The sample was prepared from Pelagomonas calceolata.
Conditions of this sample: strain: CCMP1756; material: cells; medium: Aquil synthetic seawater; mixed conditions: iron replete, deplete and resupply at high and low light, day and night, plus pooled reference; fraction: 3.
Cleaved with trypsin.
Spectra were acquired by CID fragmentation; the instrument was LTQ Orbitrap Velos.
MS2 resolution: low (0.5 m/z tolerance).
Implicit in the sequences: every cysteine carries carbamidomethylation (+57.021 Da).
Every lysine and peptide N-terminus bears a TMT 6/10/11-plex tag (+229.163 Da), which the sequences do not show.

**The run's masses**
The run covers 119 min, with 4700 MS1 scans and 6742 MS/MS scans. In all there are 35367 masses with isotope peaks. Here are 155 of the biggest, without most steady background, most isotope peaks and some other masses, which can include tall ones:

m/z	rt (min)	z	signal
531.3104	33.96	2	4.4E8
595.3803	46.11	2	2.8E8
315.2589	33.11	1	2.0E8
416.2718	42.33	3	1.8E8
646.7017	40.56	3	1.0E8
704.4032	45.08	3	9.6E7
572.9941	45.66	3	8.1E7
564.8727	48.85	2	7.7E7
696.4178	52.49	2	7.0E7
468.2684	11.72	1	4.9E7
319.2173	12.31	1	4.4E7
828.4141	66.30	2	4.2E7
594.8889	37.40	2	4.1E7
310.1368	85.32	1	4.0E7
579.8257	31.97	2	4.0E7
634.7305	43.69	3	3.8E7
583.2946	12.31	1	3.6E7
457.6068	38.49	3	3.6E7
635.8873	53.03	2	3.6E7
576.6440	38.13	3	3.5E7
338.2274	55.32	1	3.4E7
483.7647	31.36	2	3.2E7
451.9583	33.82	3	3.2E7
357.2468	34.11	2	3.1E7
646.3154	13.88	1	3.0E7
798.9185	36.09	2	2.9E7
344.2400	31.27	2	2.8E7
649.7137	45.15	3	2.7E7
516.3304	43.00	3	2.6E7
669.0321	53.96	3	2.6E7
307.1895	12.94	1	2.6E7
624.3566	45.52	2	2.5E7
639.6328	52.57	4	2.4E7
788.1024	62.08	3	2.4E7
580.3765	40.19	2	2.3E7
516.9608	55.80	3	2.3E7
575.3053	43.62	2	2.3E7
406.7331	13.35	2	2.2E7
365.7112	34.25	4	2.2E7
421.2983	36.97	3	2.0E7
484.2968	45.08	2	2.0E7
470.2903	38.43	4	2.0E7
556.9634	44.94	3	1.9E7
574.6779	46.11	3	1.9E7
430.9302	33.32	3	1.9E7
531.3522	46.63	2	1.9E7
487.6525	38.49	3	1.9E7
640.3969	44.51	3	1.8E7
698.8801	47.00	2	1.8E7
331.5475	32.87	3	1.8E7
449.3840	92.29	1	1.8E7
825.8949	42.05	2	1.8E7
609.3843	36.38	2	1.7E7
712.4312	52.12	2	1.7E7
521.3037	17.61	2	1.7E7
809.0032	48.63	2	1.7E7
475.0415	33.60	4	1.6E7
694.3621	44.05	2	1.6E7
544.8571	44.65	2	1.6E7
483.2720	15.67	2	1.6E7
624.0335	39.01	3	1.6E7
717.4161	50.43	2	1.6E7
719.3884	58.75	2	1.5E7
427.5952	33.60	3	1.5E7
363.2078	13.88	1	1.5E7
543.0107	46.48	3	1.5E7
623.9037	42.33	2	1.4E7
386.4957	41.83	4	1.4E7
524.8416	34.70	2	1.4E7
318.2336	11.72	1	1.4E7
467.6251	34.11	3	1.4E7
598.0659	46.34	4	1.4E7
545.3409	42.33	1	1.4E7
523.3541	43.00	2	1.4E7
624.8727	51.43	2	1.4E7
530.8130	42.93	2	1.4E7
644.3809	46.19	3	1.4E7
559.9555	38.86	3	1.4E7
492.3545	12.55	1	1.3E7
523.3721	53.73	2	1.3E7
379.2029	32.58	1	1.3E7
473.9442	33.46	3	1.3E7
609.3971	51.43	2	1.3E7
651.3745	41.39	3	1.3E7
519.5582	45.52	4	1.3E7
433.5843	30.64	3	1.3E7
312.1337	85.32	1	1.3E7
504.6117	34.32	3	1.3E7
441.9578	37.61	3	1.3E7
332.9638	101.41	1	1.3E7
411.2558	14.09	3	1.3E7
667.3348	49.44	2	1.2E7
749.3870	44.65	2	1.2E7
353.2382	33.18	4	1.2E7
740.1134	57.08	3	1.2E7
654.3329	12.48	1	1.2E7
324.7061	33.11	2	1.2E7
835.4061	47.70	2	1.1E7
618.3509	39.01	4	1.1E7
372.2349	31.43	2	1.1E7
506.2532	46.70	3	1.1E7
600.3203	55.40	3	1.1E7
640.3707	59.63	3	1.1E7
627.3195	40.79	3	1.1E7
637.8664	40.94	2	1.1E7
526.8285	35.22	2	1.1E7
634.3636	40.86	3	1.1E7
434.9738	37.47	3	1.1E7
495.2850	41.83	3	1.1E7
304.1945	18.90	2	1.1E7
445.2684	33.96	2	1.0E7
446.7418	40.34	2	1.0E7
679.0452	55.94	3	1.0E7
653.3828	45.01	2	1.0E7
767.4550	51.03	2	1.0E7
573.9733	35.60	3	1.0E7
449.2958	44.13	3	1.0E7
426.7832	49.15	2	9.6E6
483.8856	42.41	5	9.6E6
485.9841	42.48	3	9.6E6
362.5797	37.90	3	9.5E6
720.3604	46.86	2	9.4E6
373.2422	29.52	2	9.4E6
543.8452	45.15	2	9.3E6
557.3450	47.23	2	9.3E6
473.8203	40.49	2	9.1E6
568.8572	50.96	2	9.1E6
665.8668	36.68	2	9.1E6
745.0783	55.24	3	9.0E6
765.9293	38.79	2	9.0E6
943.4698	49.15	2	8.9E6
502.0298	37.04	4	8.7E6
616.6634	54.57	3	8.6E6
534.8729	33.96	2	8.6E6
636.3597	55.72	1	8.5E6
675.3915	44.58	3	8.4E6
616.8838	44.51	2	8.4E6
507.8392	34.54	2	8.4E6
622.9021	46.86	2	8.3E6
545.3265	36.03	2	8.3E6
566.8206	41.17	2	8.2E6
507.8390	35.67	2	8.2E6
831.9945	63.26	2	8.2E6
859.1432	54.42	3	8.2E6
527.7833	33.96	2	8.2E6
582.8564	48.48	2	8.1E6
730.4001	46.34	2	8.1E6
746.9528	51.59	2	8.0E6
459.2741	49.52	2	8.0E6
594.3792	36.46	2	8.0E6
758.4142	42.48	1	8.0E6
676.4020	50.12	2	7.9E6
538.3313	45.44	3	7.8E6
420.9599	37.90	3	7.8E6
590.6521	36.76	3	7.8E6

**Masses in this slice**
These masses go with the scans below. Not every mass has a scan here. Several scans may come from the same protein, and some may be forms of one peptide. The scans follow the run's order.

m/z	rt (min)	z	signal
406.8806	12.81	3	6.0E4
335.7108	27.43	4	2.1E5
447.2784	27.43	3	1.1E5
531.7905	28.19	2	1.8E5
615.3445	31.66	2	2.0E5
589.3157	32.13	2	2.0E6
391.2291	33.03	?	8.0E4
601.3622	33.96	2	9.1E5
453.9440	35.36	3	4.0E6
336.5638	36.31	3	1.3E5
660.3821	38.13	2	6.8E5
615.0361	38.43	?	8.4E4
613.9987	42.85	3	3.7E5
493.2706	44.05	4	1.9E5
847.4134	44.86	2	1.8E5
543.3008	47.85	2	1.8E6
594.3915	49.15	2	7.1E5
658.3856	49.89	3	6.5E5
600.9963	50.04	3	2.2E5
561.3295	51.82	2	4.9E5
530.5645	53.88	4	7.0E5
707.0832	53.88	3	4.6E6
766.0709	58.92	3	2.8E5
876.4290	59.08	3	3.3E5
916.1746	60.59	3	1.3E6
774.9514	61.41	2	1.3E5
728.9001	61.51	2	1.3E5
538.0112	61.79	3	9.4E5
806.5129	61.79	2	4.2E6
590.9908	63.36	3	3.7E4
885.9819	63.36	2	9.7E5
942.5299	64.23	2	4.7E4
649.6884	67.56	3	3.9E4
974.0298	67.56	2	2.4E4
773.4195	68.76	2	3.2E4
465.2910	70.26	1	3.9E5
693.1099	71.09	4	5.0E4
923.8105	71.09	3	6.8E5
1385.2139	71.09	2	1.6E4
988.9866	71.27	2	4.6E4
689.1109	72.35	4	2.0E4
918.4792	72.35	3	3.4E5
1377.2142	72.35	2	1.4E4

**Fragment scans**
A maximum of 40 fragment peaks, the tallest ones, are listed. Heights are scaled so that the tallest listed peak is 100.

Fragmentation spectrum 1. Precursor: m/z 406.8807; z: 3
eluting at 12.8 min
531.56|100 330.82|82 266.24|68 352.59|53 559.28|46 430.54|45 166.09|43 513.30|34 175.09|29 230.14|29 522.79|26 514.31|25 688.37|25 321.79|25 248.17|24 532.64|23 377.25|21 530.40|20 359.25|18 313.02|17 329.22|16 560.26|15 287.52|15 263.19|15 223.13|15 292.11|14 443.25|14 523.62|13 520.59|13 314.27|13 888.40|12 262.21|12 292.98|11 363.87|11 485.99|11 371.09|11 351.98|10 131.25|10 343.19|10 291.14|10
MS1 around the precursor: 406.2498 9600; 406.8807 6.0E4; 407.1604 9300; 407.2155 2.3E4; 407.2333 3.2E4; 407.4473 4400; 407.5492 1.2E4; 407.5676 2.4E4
Call: EAEEAERR
Probability: 99%
Other candidates: -
Protein: Uncharacterized protein (PCAL00307_LOCUS13368, A0A7S4E8R7)
What each peak is: 166.09 y2^2+ | 175.09 y1 | 266.24 y4^2+ | 330.82 y5^2+ | 359.25 b1 | 430.54 y7^2+ or b2 | 443.25 y3-17 | 522.79 b7^2+ | 531.56 y4 or a3 | 559.28 b3 | 560.26 b3 isotope | 688.37 b4 | 888.40 b6

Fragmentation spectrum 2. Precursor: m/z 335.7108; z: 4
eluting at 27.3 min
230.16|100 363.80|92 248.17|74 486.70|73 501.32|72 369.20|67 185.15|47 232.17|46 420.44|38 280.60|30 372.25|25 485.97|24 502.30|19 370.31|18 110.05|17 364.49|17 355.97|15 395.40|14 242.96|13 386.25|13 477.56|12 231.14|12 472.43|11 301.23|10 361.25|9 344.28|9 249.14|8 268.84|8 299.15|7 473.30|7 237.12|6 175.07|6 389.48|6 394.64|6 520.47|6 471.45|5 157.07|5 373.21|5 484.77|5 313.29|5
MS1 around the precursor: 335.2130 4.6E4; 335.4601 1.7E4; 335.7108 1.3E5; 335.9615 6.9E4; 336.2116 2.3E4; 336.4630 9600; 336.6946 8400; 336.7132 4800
Call: AAEIKHGR
Probability: 99%
Other candidates: -
Protein: Plastid light harvesting protein (PCAL00307_LOCUS13527, A0A6S8VKR7)
What each peak is: 110.05 immonium H | 157.07 y1-18 | 175.07 y1 | 185.15 y3^2+ | 232.17 y2 | 242.96 y4^3+ | 280.60 y5^3+ | 301.23 b1 | 344.28 a2 | 363.80 y4^2+ | 369.20 y3 | 370.31 y3 isotope | 372.25 b2 | 373.21 b2 isotope | 420.44 y5^2+ | 477.56 b5-18^2+ | 484.77 y6^2+ | 486.70 b5^2+ | 501.32 b3 | 502.30 b3 isotope | 520.47 y7^2+

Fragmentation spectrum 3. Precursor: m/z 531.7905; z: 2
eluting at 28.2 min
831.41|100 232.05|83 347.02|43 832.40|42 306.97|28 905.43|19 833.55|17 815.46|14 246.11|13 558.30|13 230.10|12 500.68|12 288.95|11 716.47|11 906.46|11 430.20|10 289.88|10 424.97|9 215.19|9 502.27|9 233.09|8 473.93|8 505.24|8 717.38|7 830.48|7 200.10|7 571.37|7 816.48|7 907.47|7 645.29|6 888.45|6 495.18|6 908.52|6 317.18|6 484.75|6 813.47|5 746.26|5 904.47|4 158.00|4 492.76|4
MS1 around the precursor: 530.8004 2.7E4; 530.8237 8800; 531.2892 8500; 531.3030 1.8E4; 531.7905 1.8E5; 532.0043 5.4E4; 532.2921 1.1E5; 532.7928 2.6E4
Call: SLQSADGR
Probability: 99%
Other candidates: -
Protein: Uncharacterized protein (PCAL00307_LOCUS840, A0A7S4E2R1)
What each peak is: 158.00 y1-17 | 232.05 y2 | 317.18 b1 | 347.02 y3 | 430.20 b2 | 505.24 y5 | 558.30 b3 | 645.29 b4 | 716.47 b5 | 746.26 y7 | 813.47 b6-18 | 831.41 b6 | 832.40 b6 isotope | 888.45 b7

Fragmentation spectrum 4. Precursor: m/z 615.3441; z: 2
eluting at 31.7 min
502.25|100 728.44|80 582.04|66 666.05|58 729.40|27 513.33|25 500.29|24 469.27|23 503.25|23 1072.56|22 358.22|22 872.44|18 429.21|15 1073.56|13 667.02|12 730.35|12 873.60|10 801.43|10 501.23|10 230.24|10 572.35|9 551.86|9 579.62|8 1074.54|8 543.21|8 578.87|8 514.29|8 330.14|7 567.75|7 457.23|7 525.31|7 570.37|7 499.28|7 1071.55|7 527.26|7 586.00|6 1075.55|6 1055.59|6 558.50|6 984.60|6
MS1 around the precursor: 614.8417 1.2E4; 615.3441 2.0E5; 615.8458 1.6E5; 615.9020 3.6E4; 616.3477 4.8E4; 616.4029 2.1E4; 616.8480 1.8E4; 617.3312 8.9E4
Call: QAAIDAGGAAR
Probability: 90%
Other candidates: -
Protein: Endonuclease/exonuclease/phosphatase domain-containing protein (PECAL_4P18320, A0A8J2SLC6)
What each peak is: 330.14 a1 | 358.22 b1 | 429.21 b2 | 500.29 b3 | 501.23 b3 isotope | 502.25 y6 | 503.25 y6 isotope | 728.44 b5 | 729.40 b5 isotope | 730.35 y8 | 801.43 y9 | 872.44 y10 | 873.60 y10 isotope | 984.60 b9 | 1055.59 b10

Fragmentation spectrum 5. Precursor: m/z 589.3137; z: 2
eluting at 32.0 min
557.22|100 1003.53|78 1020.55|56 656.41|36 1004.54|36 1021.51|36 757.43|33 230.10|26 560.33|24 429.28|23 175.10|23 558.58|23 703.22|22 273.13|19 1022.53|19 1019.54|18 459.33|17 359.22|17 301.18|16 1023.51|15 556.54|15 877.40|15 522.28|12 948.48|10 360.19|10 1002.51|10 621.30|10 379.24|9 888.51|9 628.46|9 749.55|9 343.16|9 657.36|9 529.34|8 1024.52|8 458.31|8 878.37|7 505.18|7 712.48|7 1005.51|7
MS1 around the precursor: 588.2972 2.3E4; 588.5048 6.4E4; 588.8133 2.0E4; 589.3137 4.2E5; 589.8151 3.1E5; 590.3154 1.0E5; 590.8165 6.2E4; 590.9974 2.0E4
Call: AQQVTMDR
Probability: 99%
Other candidates: -
Protein: Uncharacterized protein (PCAL00307_LOCUS13368, A0A7S4E8R7)
What each peak is: 175.10 y1 | 273.13 y2-17 or a1 | 301.18 b1 | 429.28 b2 | 505.18 y4-17 | 522.28 y4 | 529.34 a3 | 557.22 b3 | 621.30 y5 | 656.41 b4 | 657.36 b4 isotope | 757.43 b5 | 877.40 y7 | 878.37 y7 isotope | 888.51 b6 | 1003.53 b7 | 1004.54 b7 isotope

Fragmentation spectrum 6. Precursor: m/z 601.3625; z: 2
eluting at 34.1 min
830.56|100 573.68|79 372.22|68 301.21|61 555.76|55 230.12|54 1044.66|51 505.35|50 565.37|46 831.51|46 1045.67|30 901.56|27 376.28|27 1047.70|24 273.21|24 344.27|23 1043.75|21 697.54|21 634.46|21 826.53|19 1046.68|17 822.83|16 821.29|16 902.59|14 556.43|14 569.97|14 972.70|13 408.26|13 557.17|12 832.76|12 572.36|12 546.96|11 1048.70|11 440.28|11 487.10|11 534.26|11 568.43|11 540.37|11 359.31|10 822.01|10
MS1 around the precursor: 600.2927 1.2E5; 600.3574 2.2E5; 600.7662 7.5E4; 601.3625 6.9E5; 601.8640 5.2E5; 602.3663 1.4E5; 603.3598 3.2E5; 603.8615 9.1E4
Call: AAPVEEK
Probability: 80%
Other candidates: -
Protein: valine--tRNA ligase (PCAL00307_LOCUS13307, A0A7S3ZY77), if the peptide is right
What each peak is: 273.21 a1 | 301.21 b1 | 344.27 a2 | 359.31 y1-17 | 372.22 b2 | 376.28 y1 | 505.35 y2 | 540.37 a4 | 568.43 b4 | 634.46 y3 | 697.54 b5 | 826.53 b6 | 830.56 y5 | 831.51 y5 isotope | 901.56 y6 | 902.59 y6 isotope

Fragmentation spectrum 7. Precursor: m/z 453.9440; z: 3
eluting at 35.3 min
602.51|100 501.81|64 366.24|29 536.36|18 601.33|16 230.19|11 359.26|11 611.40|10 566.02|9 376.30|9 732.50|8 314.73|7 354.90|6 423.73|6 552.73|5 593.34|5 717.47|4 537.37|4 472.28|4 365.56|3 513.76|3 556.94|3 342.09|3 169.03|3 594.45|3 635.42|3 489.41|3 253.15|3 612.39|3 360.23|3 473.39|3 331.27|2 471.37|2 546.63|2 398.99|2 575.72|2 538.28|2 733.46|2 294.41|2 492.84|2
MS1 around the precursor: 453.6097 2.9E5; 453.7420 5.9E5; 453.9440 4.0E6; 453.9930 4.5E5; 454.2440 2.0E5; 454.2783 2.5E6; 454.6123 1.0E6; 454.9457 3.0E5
Call: EIRPVCK
Probability: 99%
Other candidates: -
Protein: RNA helicase (PCAL00307_LOCUS13403, A0A7S4E8S1)
What each peak is: 314.73 b3^2+ | 331.27 a1 | 359.26 b1 | 360.23 b1 isotope | 376.30 y1 | 472.28 b2 | 501.81 y6^2+ | 536.36 y2 | 537.37 y2 isotope | 611.40 b3-17 | 612.39 b3-17 isotope | 635.42 y3 | 732.50 y4 | 733.46 y4 isotope

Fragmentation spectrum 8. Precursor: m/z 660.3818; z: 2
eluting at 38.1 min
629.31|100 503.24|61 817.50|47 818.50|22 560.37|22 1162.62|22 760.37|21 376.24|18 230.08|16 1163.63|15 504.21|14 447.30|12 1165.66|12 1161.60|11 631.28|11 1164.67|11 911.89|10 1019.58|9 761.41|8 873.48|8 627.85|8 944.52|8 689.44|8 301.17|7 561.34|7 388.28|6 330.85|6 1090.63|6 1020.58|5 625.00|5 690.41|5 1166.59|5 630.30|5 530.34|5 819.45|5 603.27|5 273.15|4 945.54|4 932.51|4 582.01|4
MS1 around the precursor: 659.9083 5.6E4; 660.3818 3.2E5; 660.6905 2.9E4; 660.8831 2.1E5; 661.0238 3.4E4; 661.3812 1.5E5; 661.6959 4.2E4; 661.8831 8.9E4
Call: ASDGAELAK
Probability: 99%
Other candidates: -
Protein: Integrin alpha beta-propellor repeat protein (PECAL_6P15730, A0A8J2T242)
What each peak is: 273.15 a1 | 301.17 b1 | 376.24 y1 | 388.28 b2 | 447.30 y2 | 503.24 b3 | 504.21 b3 isotope | 560.37 y3 | 561.34 y3 isotope | 603.27 a5 | 631.28 b5 | 689.44 y4 | 760.37 b6 | 761.41 b6 isotope | 817.50 y6 | 818.50 y6 isotope | 873.48 b7 | 932.51 y7 | 944.52 b8 | 945.54 b8 isotope | 1019.58 y8 | 1020.58 y8 isotope

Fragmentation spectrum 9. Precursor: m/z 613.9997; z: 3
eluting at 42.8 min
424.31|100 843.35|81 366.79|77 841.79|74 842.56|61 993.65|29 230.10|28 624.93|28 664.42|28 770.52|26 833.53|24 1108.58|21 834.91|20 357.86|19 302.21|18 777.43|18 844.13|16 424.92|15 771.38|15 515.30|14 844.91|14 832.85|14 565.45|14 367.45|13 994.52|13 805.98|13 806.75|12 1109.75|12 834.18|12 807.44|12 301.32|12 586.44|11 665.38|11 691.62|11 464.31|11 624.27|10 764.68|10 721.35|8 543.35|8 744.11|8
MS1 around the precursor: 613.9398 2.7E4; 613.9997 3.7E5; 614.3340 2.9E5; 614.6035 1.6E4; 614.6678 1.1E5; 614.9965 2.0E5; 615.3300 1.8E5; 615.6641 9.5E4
Call: AYEALTDDEAKR
Probability: 99%
Other candidates: -
Protein: J domain-containing protein (PECAL_3P18480, A0A8J2SJE1)
What each peak is: 301.32 b1 | 302.21 y3^2+ | 366.79 y4^2+ | 424.31 y5^2+ | 464.31 b2 | 515.30 y2-17 | 565.45 a3 | 586.44 y3-17 | 624.27 y9^2+ | 664.42 b4 | 665.38 b4 isotope | 770.52 y11^2+ | 777.43 b5 | 833.53 b11^2+ | 993.65 b7 | 994.52 b7 isotope | 1108.58 b8 | 1109.75 b8 isotope

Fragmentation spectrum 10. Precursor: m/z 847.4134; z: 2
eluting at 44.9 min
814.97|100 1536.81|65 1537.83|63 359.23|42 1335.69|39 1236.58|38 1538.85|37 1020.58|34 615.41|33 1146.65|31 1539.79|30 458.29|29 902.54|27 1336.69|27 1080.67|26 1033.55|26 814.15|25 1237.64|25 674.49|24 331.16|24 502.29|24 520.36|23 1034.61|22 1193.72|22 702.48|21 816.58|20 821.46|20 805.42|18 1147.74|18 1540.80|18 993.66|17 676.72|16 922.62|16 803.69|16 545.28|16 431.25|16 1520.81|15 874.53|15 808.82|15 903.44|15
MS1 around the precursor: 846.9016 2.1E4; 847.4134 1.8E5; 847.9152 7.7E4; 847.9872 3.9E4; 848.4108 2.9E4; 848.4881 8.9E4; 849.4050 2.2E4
Call: EVSENNMLMNQR
Probability: 99%
Other candidates: -
Protein: Uncharacterized protein (PECAL_1P16420, A0A8J2WXA1)
What each peak is: 331.16 a1 | 359.23 b1 | 458.29 b2 | 545.28 b3 | 674.49 b4 | 874.53 a6 | 902.54 b6 | 903.44 b6 isotope | 1020.58 y8 | 1033.55 b7 | 1146.65 b8 | 1147.74 b8 isotope | 1236.58 y10 | 1237.64 y10 isotope | 1335.69 y11 | 1336.69 y11 isotope

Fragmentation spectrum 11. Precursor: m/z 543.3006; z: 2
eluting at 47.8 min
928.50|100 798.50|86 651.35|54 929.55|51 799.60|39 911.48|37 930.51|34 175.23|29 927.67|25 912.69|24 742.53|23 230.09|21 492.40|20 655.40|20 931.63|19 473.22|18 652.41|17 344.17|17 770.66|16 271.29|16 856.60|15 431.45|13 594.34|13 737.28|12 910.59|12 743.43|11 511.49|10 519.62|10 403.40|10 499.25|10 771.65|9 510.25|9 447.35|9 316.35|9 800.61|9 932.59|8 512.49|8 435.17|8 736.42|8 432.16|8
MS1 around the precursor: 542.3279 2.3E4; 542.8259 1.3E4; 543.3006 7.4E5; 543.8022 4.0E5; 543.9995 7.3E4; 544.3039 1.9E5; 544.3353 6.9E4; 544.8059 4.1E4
Call: NSYGFLR
Probability: 99%
Other candidates: -
Protein: Tyrosinase copper-binding domain-containing protein (PECAL_1P33870, A0A8J2SFI9)
What each peak is: 175.23 y1 | 271.29 y2-17 | 316.35 a1 | 344.17 b1 | 403.40 a2 | 431.45 b2 | 492.40 y4 | 594.34 b3 | 651.35 b4 | 652.41 b4 isotope | 655.40 y5 | 742.53 y6 | 743.43 y6 isotope | 798.50 b5 | 799.60 b5 isotope | 911.48 b6

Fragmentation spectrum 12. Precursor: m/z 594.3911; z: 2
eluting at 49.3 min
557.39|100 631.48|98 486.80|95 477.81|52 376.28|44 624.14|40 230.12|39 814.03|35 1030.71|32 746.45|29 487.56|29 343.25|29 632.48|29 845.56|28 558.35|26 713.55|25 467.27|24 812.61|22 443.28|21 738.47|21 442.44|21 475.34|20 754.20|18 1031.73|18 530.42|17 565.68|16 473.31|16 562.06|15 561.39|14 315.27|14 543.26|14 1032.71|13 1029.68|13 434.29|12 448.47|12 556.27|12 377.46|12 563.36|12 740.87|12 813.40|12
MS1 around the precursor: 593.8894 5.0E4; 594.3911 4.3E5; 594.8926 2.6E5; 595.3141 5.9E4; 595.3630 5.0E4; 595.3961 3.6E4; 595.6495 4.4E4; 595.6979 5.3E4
Call: LVDGVVK
Probability: 98%
Other candidates: -
Protein: Peptidase S74 domain-containing protein (PECAL_3P26060, A0A8J2SS31)
What each peak is: 315.27 a1 | 343.25 b1 | 376.28 y1 | 377.46 y1 isotope | 442.44 b2 | 475.34 y2 | 557.39 b3 | 558.35 b3 isotope | 631.48 y4 | 632.48 y4 isotope | 713.55 b5 | 746.45 y5 | 812.61 b6 | 845.56 y6

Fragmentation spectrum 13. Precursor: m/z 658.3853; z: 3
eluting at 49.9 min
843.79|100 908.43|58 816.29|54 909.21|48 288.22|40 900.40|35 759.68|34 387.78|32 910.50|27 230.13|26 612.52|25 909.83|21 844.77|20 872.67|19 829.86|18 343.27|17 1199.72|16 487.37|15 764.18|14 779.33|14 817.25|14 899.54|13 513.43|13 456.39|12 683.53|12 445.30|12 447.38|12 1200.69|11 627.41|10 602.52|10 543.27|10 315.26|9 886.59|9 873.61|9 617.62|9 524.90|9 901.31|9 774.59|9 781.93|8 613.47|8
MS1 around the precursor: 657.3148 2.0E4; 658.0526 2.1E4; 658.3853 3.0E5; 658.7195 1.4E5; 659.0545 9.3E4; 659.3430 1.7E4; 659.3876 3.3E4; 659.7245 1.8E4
Call: ILGVASNAEDKEIR
Probability: 99%
Other candidates: -
Protein: J domain-containing protein (PECAL_3P18480, A0A8J2SJE1)
What each peak is: 288.22 y2 | 315.26 a1 | 343.27 b1 | 387.78 y4^2+ | 445.30 y5^2+ | 456.39 b2 | 513.43 b3 | 543.27 b9^2+ | 602.52 y8^2+ | 612.52 b4 | 613.47 b4 isotope | 683.53 b5 | 759.68 y12^2+ | 774.59 y4 | 779.33 b11^2+ | 816.29 y13^2+ | 843.79 b12^2+ | 900.40 b13^2+ | 1199.72 b10 | 1200.69 b10 isotope

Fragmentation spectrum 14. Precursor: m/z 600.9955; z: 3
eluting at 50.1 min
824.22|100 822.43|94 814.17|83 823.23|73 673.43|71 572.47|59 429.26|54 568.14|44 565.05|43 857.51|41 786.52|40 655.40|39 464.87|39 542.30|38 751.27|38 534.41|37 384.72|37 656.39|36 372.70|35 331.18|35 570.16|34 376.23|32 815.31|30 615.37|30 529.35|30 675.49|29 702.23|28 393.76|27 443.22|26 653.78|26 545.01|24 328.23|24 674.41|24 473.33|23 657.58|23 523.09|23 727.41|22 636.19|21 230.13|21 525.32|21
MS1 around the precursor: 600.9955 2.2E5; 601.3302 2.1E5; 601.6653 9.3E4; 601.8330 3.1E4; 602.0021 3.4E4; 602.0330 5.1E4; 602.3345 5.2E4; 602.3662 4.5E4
Call: AAAETLAAEAAAAERR
Probability: 99%
Other candidates: -
Protein: Uncharacterized protein (PECAL_4P00240, A0A8J2WZX6)
What each peak is: 331.18 y2 | 393.76 b6^2+ | 443.22 b3 or y3-17 | 464.87 b8^2+ | 529.35 b9^2+ | 565.05 y11^2+ or b10^2+ | 572.47 b4 | 615.37 y12^2+ | 636.19 b12^2+ | 655.40 b5-18 or y6-18 | 673.43 y6 or b5 | 751.27 y15^2+ | 786.52 b6 | 814.17 b15^2+ | 857.51 b7

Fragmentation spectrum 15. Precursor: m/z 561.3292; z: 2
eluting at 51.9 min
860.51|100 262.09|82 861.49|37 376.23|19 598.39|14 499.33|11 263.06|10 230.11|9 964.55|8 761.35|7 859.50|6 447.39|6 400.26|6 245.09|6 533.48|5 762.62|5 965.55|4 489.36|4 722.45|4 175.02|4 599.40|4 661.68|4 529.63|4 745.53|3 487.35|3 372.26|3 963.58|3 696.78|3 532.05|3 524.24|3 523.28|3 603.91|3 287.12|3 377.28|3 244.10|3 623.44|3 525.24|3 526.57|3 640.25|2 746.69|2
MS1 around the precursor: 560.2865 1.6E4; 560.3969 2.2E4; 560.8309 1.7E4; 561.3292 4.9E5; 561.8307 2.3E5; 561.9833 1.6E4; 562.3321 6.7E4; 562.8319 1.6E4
Call: GIVVFDSR
Probability: 99%
Other candidates: -
Protein: Stress-response A/B barrel domain-containing protein (PECAL_6P00500, A0A8J2SXJ3)
What each peak is: 175.02 y1 | 244.10 y2-18 | 245.09 y2-17 | 262.09 y2 | 287.12 b1 | 372.26 a2 | 400.26 b2 | 499.33 b3 | 524.24 y4 | 598.39 b4 | 599.40 b4 isotope | 623.44 y5 | 722.45 y6 | 745.53 b5 | 860.51 b6 | 861.49 b6 isotope

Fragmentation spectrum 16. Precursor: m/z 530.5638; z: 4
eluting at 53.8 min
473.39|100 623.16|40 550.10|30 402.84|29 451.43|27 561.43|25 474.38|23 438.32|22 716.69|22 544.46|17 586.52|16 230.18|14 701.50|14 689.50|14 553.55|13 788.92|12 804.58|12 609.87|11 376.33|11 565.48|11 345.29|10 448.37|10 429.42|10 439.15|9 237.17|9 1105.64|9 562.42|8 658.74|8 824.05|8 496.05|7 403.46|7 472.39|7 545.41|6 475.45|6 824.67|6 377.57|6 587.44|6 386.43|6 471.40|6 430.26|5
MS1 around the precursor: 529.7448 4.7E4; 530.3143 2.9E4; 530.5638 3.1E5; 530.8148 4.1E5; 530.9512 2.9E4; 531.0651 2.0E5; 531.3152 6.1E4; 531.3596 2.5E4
Call: FALQDADDLKAPK
Probability: 99%
Other candidates: -
Protein: a variant or close relative of Uncharacterized protein (PECAL_1P06690, A0A8J2S3I6)
What each peak is: 237.17 y2^2+ | 345.29 b4^2+ | 376.33 y1 | 402.84 b5^2+ | 429.42 b6-18^2+ | 438.32 b6^2+ | 448.37 b2 | 451.43 y4^2+ | 473.39 y2 | 474.38 y2 isotope | 496.05 b7^2+ | 544.46 y3 | 545.41 y3 isotope | 553.55 b8^2+ | 561.43 b3 | 562.42 b3 isotope | 565.48 y6^2+ | 609.87 b9^2+ | 623.16 y7^2+ | 658.74 y8^2+ | 689.50 b4 | 788.92 b10^2+ | 804.58 b5 | 824.05 b11^2+ | 1105.64 b8

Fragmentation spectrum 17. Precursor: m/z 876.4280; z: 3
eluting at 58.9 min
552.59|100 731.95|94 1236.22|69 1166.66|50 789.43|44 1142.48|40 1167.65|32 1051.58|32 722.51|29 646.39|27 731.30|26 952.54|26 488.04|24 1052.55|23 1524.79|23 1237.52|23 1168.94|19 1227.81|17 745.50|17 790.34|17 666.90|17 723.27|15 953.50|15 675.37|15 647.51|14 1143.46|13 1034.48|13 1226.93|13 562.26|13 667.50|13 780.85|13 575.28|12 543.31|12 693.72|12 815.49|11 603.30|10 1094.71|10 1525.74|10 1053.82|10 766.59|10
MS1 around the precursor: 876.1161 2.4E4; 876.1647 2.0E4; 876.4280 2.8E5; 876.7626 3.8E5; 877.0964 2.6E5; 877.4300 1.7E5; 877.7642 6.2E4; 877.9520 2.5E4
Call: DGCLNYVDENDEVLVAGFGRR
Probability: 99%
Other candidates: -
Protein: 40S ribosomal protein S23 (PECAL_6P10070, A0A8J2SZZ1)
What each peak is: 488.04 y9^2+ or y13^3+ | 552.59 y10^2+ | 562.26 b3 | 646.39 y6-17 | 647.51 y6-17 isotope | 666.90 y12^2+ | 675.37 b4 | 722.51 y13-18^2+ | 731.30 y13^2+ | 745.50 y7-17 | 789.43 b5 | 790.34 b5 isotope | 952.54 b6 | 953.50 b6 isotope | 1034.48 b7-17 | 1051.58 b7 | 1052.55 b7 isotope | 1142.48 y20^2+ | 1166.66 b8 | 1167.65 b8 isotope | 1524.79 b11 | 1525.74 b11 isotope

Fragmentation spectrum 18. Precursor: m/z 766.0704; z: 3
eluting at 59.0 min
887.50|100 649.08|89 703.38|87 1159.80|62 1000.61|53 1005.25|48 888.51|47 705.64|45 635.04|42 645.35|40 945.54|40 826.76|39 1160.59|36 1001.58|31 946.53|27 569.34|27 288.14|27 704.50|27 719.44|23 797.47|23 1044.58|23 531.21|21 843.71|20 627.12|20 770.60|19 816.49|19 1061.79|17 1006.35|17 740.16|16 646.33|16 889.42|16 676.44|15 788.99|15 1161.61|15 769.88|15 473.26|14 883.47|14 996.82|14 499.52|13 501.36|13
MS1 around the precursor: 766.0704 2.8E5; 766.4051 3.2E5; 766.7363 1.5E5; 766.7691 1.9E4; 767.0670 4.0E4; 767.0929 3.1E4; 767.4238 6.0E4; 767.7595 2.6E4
Call: SAISDLEVDHLELNGGELR
Probability: 99%
Other candidates: -
Protein: valine--tRNA ligase (PCAL00307_LOCUS13307, A0A7S3ZY77)
What each peak is: 288.14 y2 | 473.26 a3 or b7^2+ | 501.36 b3 | 531.21 y5 | 569.34 y10^2+ | 627.12 y11^2+ | 645.35 y6 | 646.33 y6 isotope | 649.08 b10^2+ | 676.44 y12^2+ | 703.38 b5 | 704.50 b5 isotope | 705.64 b11^2+ | 769.88 b12^2+ | 797.47 y14^2+ | 816.49 b6 | 826.76 b13^2+ | 883.47 b14^2+ | 887.50 y8 | 888.51 y8 isotope | 945.54 b7 | 946.53 b7 isotope | 1000.61 y9 | 1001.58 y9 isotope | 1005.25 b17^2+ | 1044.58 b8 | 1061.79 b18^2+

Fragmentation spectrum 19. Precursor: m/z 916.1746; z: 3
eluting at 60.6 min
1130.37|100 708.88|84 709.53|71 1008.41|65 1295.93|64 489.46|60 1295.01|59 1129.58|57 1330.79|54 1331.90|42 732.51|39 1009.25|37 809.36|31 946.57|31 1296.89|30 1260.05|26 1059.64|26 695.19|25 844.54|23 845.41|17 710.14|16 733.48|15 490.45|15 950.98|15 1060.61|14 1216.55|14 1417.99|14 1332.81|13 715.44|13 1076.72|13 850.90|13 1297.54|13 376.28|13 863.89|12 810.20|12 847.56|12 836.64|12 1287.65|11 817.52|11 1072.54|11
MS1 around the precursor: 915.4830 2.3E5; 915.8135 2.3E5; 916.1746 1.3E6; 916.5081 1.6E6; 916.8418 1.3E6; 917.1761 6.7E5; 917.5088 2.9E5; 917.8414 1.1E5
Call: SLCNLEIKPWEADQDLK
Probability: 99%
Other candidates: -
Protein: valine--tRNA ligase (PCAL00307_LOCUS13307, A0A7S3ZY77)
What each peak is: 376.28 y1 | 489.46 y2 | 490.45 y2 isotope | 708.88 b8^2+ | 715.44 y4-17 | 732.51 y4 | 733.48 y4 isotope | 817.52 b5 | 844.54 y10^2+ | 847.56 y5 | 850.90 b10^2+ | 946.57 b6 | 950.98 b12^2+ | 1008.41 b13^2+ | 1059.64 b7 | 1060.61 b7 isotope | 1072.54 b14^2+ | 1129.58 b15^2+ | 1330.79 y9 | 1331.90 y9 isotope

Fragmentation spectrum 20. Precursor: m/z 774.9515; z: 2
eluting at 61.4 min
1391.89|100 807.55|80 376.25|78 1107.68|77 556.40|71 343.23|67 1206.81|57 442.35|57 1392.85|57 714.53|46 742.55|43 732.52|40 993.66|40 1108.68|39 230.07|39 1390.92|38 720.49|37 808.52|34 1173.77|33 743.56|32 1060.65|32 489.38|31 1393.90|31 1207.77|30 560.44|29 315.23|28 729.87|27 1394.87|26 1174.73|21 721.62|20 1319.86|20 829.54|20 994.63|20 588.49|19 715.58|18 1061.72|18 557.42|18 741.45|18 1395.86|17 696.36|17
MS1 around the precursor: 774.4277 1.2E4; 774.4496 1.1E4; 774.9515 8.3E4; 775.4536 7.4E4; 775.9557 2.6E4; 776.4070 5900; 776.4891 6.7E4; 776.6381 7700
Call: LVNWSCALK
Probability: 99%
Other candidates: -
Protein: valine--tRNA ligase (PCAL00307_LOCUS13307, A0A7S3ZY77)
What each peak is: 315.23 a1 | 343.23 b1 | 376.25 y1 | 442.35 b2 | 489.38 y2 | 556.40 b3 | 557.42 b3 isotope | 560.44 y3 | 720.49 y4 | 721.62 y4 isotope | 742.55 b4 | 807.55 y5 | 808.52 y5 isotope | 829.54 b5 | 993.66 y6 | 994.63 y6 isotope | 1060.65 b7 | 1061.72 b7 isotope | 1107.68 y7 | 1108.68 y7 isotope | 1173.77 b8 | 1174.73 b8 isotope | 1206.81 y8 | 1207.77 y8 isotope

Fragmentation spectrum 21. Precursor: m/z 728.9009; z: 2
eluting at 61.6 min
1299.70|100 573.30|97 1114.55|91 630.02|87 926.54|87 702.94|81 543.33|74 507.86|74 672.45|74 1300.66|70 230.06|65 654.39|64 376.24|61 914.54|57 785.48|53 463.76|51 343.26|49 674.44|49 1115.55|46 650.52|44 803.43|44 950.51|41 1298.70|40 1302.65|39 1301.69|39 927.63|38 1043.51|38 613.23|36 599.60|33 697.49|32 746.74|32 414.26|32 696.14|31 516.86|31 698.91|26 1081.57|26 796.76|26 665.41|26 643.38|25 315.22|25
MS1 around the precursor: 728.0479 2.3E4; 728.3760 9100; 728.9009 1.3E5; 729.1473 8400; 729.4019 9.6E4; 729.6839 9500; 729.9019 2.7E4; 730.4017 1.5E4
Call: IAEEMFMK
Probability: 99%
Other candidates: -
Protein: J domain-containing protein (PECAL_3P18480, A0A8J2SJE1)
What each peak is: 315.22 a1 | 343.26 b1 | 376.24 y1 | 414.26 b2 | 543.33 b3 | 654.39 y3 | 672.45 b4 | 785.48 y4 | 803.43 b5 | 914.54 y5 | 950.51 b6 | 1043.51 y6 | 1081.57 b7 | 1114.55 y7 | 1115.55 y7 isotope

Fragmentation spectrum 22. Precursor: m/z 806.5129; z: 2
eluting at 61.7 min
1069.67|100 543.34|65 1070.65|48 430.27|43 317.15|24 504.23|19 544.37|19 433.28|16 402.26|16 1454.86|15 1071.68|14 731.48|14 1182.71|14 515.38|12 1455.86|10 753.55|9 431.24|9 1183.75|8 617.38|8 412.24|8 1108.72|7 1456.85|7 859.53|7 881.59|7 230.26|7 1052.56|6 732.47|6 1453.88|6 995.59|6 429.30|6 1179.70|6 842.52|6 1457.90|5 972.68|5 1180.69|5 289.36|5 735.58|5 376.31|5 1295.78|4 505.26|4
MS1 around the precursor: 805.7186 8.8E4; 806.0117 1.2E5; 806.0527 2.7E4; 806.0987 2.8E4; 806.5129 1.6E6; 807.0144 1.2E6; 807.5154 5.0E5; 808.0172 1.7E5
Call: SILPLQNLAGK
Probability: 99%
Other candidates: -
Protein: Integrin alpha-2 domain-containing protein (PECAL_4P08630, A0A8J2X0J0)
What each peak is: 289.36 a1 | 317.15 b1 | 376.31 y1 | 402.26 a2 | 412.24 b2-18 | 430.27 b2 | 431.24 b2 isotope | 433.28 y2 | 504.23 y3 | 505.26 y3 isotope | 515.38 a3 | 543.34 b3 | 544.37 b3 isotope | 617.38 y4 | 731.48 y5 | 732.47 y5 isotope | 735.58 b5-18 | 753.55 b5 | 842.52 y6-17 | 859.53 y6 | 881.59 b6 | 972.68 y7 | 995.59 b7 | 1052.56 y8-17 | 1069.67 y8 | 1070.65 y8 isotope | 1108.72 b8 | 1179.70 b9 | 1180.69 b9 isotope | 1182.71 y9 | 1183.75 y9 isotope | 1295.78 y10

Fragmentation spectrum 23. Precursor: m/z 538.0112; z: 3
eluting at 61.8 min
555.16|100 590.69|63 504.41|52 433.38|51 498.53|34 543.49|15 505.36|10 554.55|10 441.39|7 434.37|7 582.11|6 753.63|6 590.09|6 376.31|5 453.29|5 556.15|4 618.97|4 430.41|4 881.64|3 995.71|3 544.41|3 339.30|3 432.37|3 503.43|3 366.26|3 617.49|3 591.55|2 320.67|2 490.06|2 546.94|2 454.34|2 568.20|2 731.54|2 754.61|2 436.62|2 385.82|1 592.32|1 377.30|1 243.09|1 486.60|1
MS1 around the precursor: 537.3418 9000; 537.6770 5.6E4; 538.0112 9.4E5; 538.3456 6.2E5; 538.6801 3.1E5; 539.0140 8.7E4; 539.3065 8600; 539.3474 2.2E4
The same neutral mass as scan 22, in a different charge state and at about the same time. Shared peaks include scan 22's b5, b6, b7, y1, y2, y3, y4 and y5.
Call: SILPLQNLAGK
Probability: 99%
Other candidates: -
Protein: Integrin alpha-2 domain-containing protein (PECAL_4P08630, A0A8J2X0J0)
What each peak is: 366.26 y5^2+ | 376.31 y1 | 377.30 y1 isotope | 432.37 b6-18^2+ | 433.38 y2 | 434.37 y2 isotope | 441.39 b6^2+ | 498.53 b7^2+ | 504.41 y3 | 505.36 y3 isotope | 543.49 b3 | 544.41 b3 isotope | 555.16 b8^2+ | 590.69 b9^2+ | 617.49 y4 | 618.97 b10^2+ | 731.54 y5 | 753.63 b5 | 754.61 b5 isotope | 881.64 b6 | 995.71 b7

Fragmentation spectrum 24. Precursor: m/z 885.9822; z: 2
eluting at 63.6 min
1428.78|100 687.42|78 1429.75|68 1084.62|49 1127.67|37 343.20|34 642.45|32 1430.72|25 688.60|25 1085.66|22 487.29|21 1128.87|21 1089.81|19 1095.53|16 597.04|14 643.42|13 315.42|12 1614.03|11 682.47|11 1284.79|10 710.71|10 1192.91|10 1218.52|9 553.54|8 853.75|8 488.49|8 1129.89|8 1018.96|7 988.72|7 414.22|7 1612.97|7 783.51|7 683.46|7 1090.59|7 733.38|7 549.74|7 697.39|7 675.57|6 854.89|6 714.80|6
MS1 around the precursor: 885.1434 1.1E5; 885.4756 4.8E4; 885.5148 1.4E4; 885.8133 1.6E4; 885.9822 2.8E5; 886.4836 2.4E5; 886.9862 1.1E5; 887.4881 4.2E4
Call: LPLETWDSIPASGR
Probability: 90%
Other candidates: -
Protein: Plastid light harvesting protein (PCAL00307_LOCUS13527, A0A6S8VKR7)
What each peak is: 315.42 a1 | 343.20 b1 | 487.29 y5 | 488.49 y5 isotope | 553.54 b3 | 682.47 b4 | 687.42 y7 | 688.60 y7 isotope | 714.80 y13^2+ | 783.51 b5 | 1084.62 b7 | 1085.66 b7 isotope | 1218.52 y11 | 1284.79 b9 | 1428.78 y13 | 1429.75 y13 isotope

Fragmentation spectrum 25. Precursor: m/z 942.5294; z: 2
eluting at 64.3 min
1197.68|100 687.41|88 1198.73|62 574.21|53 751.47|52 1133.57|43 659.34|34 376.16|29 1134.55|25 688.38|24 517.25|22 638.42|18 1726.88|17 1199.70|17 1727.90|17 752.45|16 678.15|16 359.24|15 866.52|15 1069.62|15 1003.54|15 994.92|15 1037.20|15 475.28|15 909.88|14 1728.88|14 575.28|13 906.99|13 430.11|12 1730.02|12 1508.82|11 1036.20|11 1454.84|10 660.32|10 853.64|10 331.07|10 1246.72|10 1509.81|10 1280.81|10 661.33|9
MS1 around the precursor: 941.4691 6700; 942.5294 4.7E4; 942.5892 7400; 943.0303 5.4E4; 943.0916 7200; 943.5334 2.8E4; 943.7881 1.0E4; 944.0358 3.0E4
Call: EASGLPSFDLYVK
Probability: 99%
Other candidates: -
Protein: PS II complex 12 kDa extrinsic protein (PECAL_3P12120, A0A8J2SPW2)
What each peak is: 331.07 a1 | 359.24 b1 | 376.16 y1 | 430.11 b2 | 475.28 y2 | 517.25 b3 | 574.21 b4 | 575.28 b4 isotope | 638.42 y3 | 659.34 a5 | 687.41 b5 | 688.38 b5 isotope | 751.47 y4 | 752.45 y4 isotope | 866.52 y5 | 1133.57 b9 | 1134.55 b9 isotope | 1197.68 y8 | 1198.73 y8 isotope | 1246.72 b10 | 1454.84 y11 | 1508.82 b12 | 1509.81 b12 isotope

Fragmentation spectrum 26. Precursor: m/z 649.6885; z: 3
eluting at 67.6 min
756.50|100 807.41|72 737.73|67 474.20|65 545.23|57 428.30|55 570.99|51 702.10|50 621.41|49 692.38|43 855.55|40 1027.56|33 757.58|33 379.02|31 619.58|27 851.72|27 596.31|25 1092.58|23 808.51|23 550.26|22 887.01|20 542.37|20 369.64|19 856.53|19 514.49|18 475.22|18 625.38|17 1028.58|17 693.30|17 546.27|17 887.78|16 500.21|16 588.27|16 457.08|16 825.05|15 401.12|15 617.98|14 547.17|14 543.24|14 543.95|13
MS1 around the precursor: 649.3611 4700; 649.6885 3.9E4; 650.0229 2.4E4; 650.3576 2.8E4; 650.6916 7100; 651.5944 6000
Call: LGAATIVGDLDFANNAR
Probability: 99%
Other candidates: -
Protein: Peptidase S74 domain-containing protein (PECAL_3P26060, A0A8J2SS31)
What each peak is: 457.08 b8^2+ | 474.20 y4 | 475.22 y4 isotope | 514.49 b9^2+ | 542.37 b4 | 545.23 y5 | 546.27 y5 isotope | 570.99 b10^2+ | 596.31 y11^2+ | 619.58 b11-18^2+ | 625.38 b5-18 | 692.38 y6 | 693.30 y6 isotope | 702.10 b12^2+ | 737.73 b13^2+ | 756.50 b6 | 757.58 b6 isotope | 807.41 y7 | 808.51 y7 isotope | 851.72 b15^2+ | 855.55 b7 | 856.53 b7 isotope | 887.01 b16^2+ | 1027.56 b9 | 1028.58 b9 isotope | 1092.58 y10

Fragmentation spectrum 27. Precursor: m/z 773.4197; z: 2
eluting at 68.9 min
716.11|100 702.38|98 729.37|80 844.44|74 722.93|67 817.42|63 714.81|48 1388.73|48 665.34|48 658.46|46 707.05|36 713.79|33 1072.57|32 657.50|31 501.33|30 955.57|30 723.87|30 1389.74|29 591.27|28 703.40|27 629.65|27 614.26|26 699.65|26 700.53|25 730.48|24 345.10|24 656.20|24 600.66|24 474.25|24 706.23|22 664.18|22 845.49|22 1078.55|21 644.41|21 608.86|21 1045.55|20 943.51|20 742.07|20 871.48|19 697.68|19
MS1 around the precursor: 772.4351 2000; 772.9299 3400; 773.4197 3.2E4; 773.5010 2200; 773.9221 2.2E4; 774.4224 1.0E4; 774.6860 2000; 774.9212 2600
Call: ASLLDDVEEAVR
Probability: 99%
Other candidates: -
Protein: JmjC domain-containing protein (PECAL_6P02870, A0A8J2T1D9)
What each peak is: 345.10 y3 | 474.25 y4 | 501.33 b3 | 614.26 b4 or y11-18^2+ | 702.38 y6 | 703.40 y6 isotope | 729.37 b5 | 730.48 b5 isotope | 817.42 y7 | 844.44 b6 | 845.49 b6 isotope | 943.51 b7 | 1045.55 y9 | 1072.57 b8

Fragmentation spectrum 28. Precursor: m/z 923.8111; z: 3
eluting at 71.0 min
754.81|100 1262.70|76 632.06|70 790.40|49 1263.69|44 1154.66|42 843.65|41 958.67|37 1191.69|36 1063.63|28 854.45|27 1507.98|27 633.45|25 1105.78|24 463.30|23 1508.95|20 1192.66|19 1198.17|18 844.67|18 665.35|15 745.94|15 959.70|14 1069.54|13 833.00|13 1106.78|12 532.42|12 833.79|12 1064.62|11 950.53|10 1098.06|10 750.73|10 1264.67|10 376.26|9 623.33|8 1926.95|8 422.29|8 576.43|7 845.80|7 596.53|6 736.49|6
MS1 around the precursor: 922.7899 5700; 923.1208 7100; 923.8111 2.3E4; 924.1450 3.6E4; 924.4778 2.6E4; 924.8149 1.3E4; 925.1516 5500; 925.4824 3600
Call: ADASGM[Oxidation]DGIQAPTGFFDPLGLSK
Probability: 99%
Other candidates: -
Protein: Plastid light harvesting protein (PCAL00307_LOCUS13527, A0A6S8VKR7)
What each peak is: 376.26 y1 | 422.29 y6^2+ | 463.30 y2 | 532.42 b9^2+ | 576.43 y3 | 596.53 b10^2+ | 632.06 b11^2+ | 633.45 y4 | 750.73 b14-18^2+ | 754.81 y12^2+ | 790.40 y13^2+ | 833.00 b15^2+ | 843.65 y6 | 844.67 y6 isotope | 854.45 y14^2+ | 950.53 b8 | 958.67 y7 | 959.70 y7 isotope | 1063.63 b9 | 1064.62 b9 isotope | 1105.78 y8 | 1106.78 y8 isotope | 1191.69 b10 | 1192.66 b10 isotope | 1262.70 b11 | 1263.69 b11 isotope | 1507.98 y12 | 1508.95 y12 isotope | 1926.95 b17

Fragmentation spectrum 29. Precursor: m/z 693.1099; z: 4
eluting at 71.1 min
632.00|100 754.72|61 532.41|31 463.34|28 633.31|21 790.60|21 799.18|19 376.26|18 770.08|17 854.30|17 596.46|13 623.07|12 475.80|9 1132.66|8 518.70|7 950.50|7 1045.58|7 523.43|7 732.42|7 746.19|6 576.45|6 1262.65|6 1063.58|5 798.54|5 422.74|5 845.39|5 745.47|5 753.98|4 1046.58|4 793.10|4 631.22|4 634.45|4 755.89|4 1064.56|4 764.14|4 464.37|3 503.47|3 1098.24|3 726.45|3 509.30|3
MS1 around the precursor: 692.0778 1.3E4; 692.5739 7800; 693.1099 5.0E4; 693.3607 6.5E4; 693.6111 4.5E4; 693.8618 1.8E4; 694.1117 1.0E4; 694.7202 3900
The same neutral mass as scan 28, in a different charge state and at about the same time. The peaks in common include scan 28's b11, b11^2+, y1, y2, y3, y4, y12^2+ and y14^2+.
Call: ADASGM[Oxidation]DGIQAPTGFFDPLGLSK
Probability: 99%
Other candidates: -
Protein: Plastid light harvesting protein (PCAL00307_LOCUS13527, A0A6S8VKR7)
What each peak is: 376.26 y1 | 463.34 y2 | 464.37 y2 isotope | 475.80 b8^2+ | 532.41 b9^2+ | 576.45 y3 | 596.46 b10^2+ | 623.07 b11-18^2+ | 631.22 b5 | 632.00 b11^2+ | 633.31 y4 | 634.45 y4 isotope | 745.47 y12-18^2+ | 754.72 y12^2+ | 854.30 y14^2+ | 950.50 b8 | 1045.58 b9-18 | 1046.58 b9-18 isotope | 1063.58 b9 | 1064.56 b9 isotope | 1262.65 b11

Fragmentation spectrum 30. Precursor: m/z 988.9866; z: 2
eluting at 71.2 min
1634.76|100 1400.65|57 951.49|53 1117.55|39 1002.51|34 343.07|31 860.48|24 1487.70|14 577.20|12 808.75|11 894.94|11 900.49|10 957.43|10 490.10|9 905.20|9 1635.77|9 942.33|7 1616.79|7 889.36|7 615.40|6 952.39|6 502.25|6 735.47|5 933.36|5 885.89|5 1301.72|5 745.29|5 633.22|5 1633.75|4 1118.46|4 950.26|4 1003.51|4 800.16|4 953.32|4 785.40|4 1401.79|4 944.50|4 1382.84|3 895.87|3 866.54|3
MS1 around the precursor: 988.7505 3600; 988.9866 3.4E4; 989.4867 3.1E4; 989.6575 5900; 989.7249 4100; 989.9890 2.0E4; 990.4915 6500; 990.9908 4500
Call: DLDGDSGIDPSVSFPGLG
Probability: 90%
Other candidates: -
Protein: GPN-loop GTPase 3 (PECAL_2P24050, A0A8J2WI10)
What each peak is: 343.07 y4 | 490.10 y5 | 577.20 y6 | 745.29 b5 | 860.48 y9 | 889.36 b7 | 957.43 y10-18 | 1002.51 b8 | 1003.51 b8 isotope | 1117.55 b9 | 1118.46 b9 isotope | 1301.72 b11 | 1400.65 b12 | 1401.79 b12 isotope | 1487.70 b13 | 1616.79 b14-18 | 1634.76 b14 | 1635.77 b14 isotope

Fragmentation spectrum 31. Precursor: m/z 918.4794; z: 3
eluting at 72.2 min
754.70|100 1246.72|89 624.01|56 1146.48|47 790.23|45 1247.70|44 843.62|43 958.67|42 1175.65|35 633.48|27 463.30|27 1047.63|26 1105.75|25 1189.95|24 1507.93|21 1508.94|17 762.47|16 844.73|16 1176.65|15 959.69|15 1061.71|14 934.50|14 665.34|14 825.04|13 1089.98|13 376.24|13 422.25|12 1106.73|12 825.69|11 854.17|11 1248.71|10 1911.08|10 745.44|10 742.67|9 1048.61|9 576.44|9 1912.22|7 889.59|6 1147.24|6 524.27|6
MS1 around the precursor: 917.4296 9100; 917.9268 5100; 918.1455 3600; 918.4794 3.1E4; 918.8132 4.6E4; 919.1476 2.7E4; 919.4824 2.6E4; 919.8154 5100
Against scan 29, this peptide measures about 15.99 Da lighter. Shared peaks include scan 29's y1, y2, y3, y4, y12^2+ and y14^2+. Shifted by that mass, divided by the ion's charge: scan 29's b8 to 934.50, b9 to 1047.63, b9^2+ to 524.27, b11 to 1246.72, b11^2+ to 624.01.
Call: ADASGMDGIQAPTGFFDPLGLSK
Probability: 99%
Other candidates: -
Protein: Plastid light harvesting protein (PCAL00307_LOCUS13527, A0A6S8VKR7)
What each peak is: 376.24 y1 | 422.25 y6^2+ | 463.30 y2 | 524.27 b9^2+ | 576.44 y3 | 624.01 b11^2+ | 633.48 y4 | 742.67 b14-18^2+ | 745.44 b6-17 or y12-18^2+ | 754.70 y12^2+ | 762.47 b6 | 790.23 y13^2+ | 825.04 b15^2+ | 843.62 y6 | 844.73 y6 isotope | 854.17 y14^2+ | 889.59 b16-18^2+ | 934.50 b8 | 958.67 y7 | 959.69 y7 isotope | 1047.63 b9 | 1048.61 b9 isotope | 1105.75 y8 | 1106.73 y8 isotope | 1146.48 b21^2+ | 1175.65 b10 | 1176.65 b10 isotope | 1189.95 b22^2+ | 1246.72 b11 | 1247.70 b11 isotope | 1507.93 y12 | 1508.94 y12 isotope | 1911.08 b17 | 1912.22 b17 isotope

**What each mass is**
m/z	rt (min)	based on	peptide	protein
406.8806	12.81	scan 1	EAEEAERR	Uncharacterized protein (A0A7S4E8R7)
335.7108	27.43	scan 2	AAEIKHGR	Plastid light harvesting protein (A0A6S8VKR7)
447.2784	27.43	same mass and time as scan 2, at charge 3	AAEIKHGR	Plastid light harvesting protein (A0A6S8VKR7)
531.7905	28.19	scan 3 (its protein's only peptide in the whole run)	SLQSADGR	Uncharacterized protein (A0A7S4E2R1) (rests on one peptide)
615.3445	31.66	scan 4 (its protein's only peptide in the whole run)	QAAIDAGGAAR	Endonuclease/exonuclease/phosphatase domain-containing protein (A0A8J2SLC6) (rests on one peptide)
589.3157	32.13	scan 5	AQQVTMDR	Uncharacterized protein (A0A7S4E8R7)
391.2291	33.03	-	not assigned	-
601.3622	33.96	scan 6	AAPVEEK (uncertain)	valine--tRNA ligase (A0A7S3ZY77), if the peptide is right
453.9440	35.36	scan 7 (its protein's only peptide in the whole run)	EIRPVCK	RNA helicase (A0A7S4E8S1) (rests on one peptide)
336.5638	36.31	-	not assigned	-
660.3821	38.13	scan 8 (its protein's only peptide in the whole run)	ASDGAELAK	Integrin alpha beta-propellor repeat protein (A0A8J2T242) (rests on one peptide)
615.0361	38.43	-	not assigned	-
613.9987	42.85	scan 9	AYEALTDDEAKR	J domain-containing protein (A0A8J2SJE1)
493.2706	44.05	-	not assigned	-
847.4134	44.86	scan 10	EVSENNMLMNQR	Uncharacterized protein (A0A8J2WXA1)
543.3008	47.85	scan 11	NSYGFLR	Tyrosinase copper-binding domain-containing protein (A0A8J2SFI9)
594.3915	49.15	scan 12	LVDGVVK	Peptidase S74 domain-containing protein (A0A8J2SS31)
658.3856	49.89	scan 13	ILGVASNAEDKEIR	J domain-containing protein (A0A8J2SJE1)
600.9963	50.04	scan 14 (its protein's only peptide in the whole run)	AAAETLAAEAAAAERR	Uncharacterized protein (A0A8J2WZX6) (rests on one peptide)
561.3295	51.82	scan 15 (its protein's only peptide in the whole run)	GIVVFDSR	Stress-response A/B barrel domain-containing protein (A0A8J2SXJ3) (rests on one peptide)
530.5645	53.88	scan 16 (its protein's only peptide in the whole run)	FALQDADDLKAPK	a variant or close relative of Uncharacterized protein (A0A8J2S3I6) (rests on one peptide)
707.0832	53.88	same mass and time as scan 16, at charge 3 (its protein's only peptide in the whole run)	FALQDADDLKAPK	a variant or close relative of Uncharacterized protein (A0A8J2S3I6) (rests on one peptide)
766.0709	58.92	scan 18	SAISDLEVDHLELNGGELR	valine--tRNA ligase (A0A7S3ZY77)
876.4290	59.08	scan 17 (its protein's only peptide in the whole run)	DGCLNYVDENDEVLVAGFGRR	40S ribosomal protein S23 (A0A8J2SZZ1) (rests on one peptide)
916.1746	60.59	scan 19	SLCNLEIKPWEADQDLK	valine--tRNA ligase (A0A7S3ZY77)
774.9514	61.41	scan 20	LVNWSCALK	valine--tRNA ligase (A0A7S3ZY77)
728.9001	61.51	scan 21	IAEEMFMK	J domain-containing protein (A0A8J2SJE1)
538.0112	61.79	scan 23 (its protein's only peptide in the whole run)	SILPLQNLAGK	Integrin alpha-2 domain-containing protein (A0A8J2X0J0) (rests on one peptide)
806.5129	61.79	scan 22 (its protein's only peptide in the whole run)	SILPLQNLAGK	Integrin alpha-2 domain-containing protein (A0A8J2X0J0) (rests on one peptide)
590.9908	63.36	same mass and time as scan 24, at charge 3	LPLETWDSIPASGR	Plastid light harvesting protein (A0A6S8VKR7)
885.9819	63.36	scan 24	LPLETWDSIPASGR	Plastid light harvesting protein (A0A6S8VKR7)
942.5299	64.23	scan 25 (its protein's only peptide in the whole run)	EASGLPSFDLYVK	PS II complex 12 kDa extrinsic protein (A0A8J2SPW2) (rests on one peptide)
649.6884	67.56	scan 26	LGAATIVGDLDFANNAR	Peptidase S74 domain-containing protein (A0A8J2SS31)
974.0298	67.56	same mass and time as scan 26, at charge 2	LGAATIVGDLDFANNAR	Peptidase S74 domain-containing protein (A0A8J2SS31)
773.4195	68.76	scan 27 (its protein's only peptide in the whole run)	ASLLDDVEEAVR	JmjC domain-containing protein (A0A8J2T1D9) (rests on one peptide)
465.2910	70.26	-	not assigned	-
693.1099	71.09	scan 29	ADASGM[Oxidation]DGIQAPTGFFDPLGLSK	Plastid light harvesting protein (A0A6S8VKR7)
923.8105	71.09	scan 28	ADASGM[Oxidation]DGIQAPTGFFDPLGLSK	Plastid light harvesting protein (A0A6S8VKR7)
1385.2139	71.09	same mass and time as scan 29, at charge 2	ADASGM[Oxidation]DGIQAPTGFFDPLGLSK	Plastid light harvesting protein (A0A6S8VKR7)
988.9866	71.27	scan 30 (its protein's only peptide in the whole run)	DLDGDSGIDPSVSFPGLG	GPN-loop GTPase 3 (A0A8J2WI10) (rests on one peptide)
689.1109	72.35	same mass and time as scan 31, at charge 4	ADASGMDGIQAPTGFFDPLGLSK	Plastid light harvesting protein (A0A6S8VKR7)
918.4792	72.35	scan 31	ADASGMDGIQAPTGFFDPLGLSK	Plastid light harvesting protein (A0A6S8VKR7)
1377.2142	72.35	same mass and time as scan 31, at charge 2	ADASGMDGIQAPTGFFDPLGLSK	Plastid light harvesting protein (A0A6S8VKR7)

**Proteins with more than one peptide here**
- Scans 1 and 5: 2 peptides of Uncharacterized protein (PCAL00307_LOCUS13368, A0A7S4E8R7). These scans cover residues 35-42 and 187-194 of its 245 residues.
- Scans 2, 24, 28, 29 and 31: 3 peptides of Plastid light harvesting protein (PCAL00307_LOCUS13527, A0A6S8VKR7). These scans cover residues 31-53, 65-72 and 109-122 of its 278 residues.
- Scans 9, 13 and 21: 3 peptides of J domain-containing protein (PECAL_3P18480, A0A8J2SJE1). These scans cover residues 129-142, 162-169 and 173-184 of its 652 residues.
- Scans 12 and 26: 2 peptides of Peptidase S74 domain-containing protein (PECAL_3P26060, A0A8J2SS31). These scans cover residues 522-528 and 837-853 of its 1137 residues.
- Scans 18, 19 and 20: 3 peptides of valine--tRNA ligase (PCAL00307_LOCUS13307, A0A7S3ZY77). These scans cover residues 361-388 and 1217-1233 of its 1305 residues. Scan 6 may belong here too.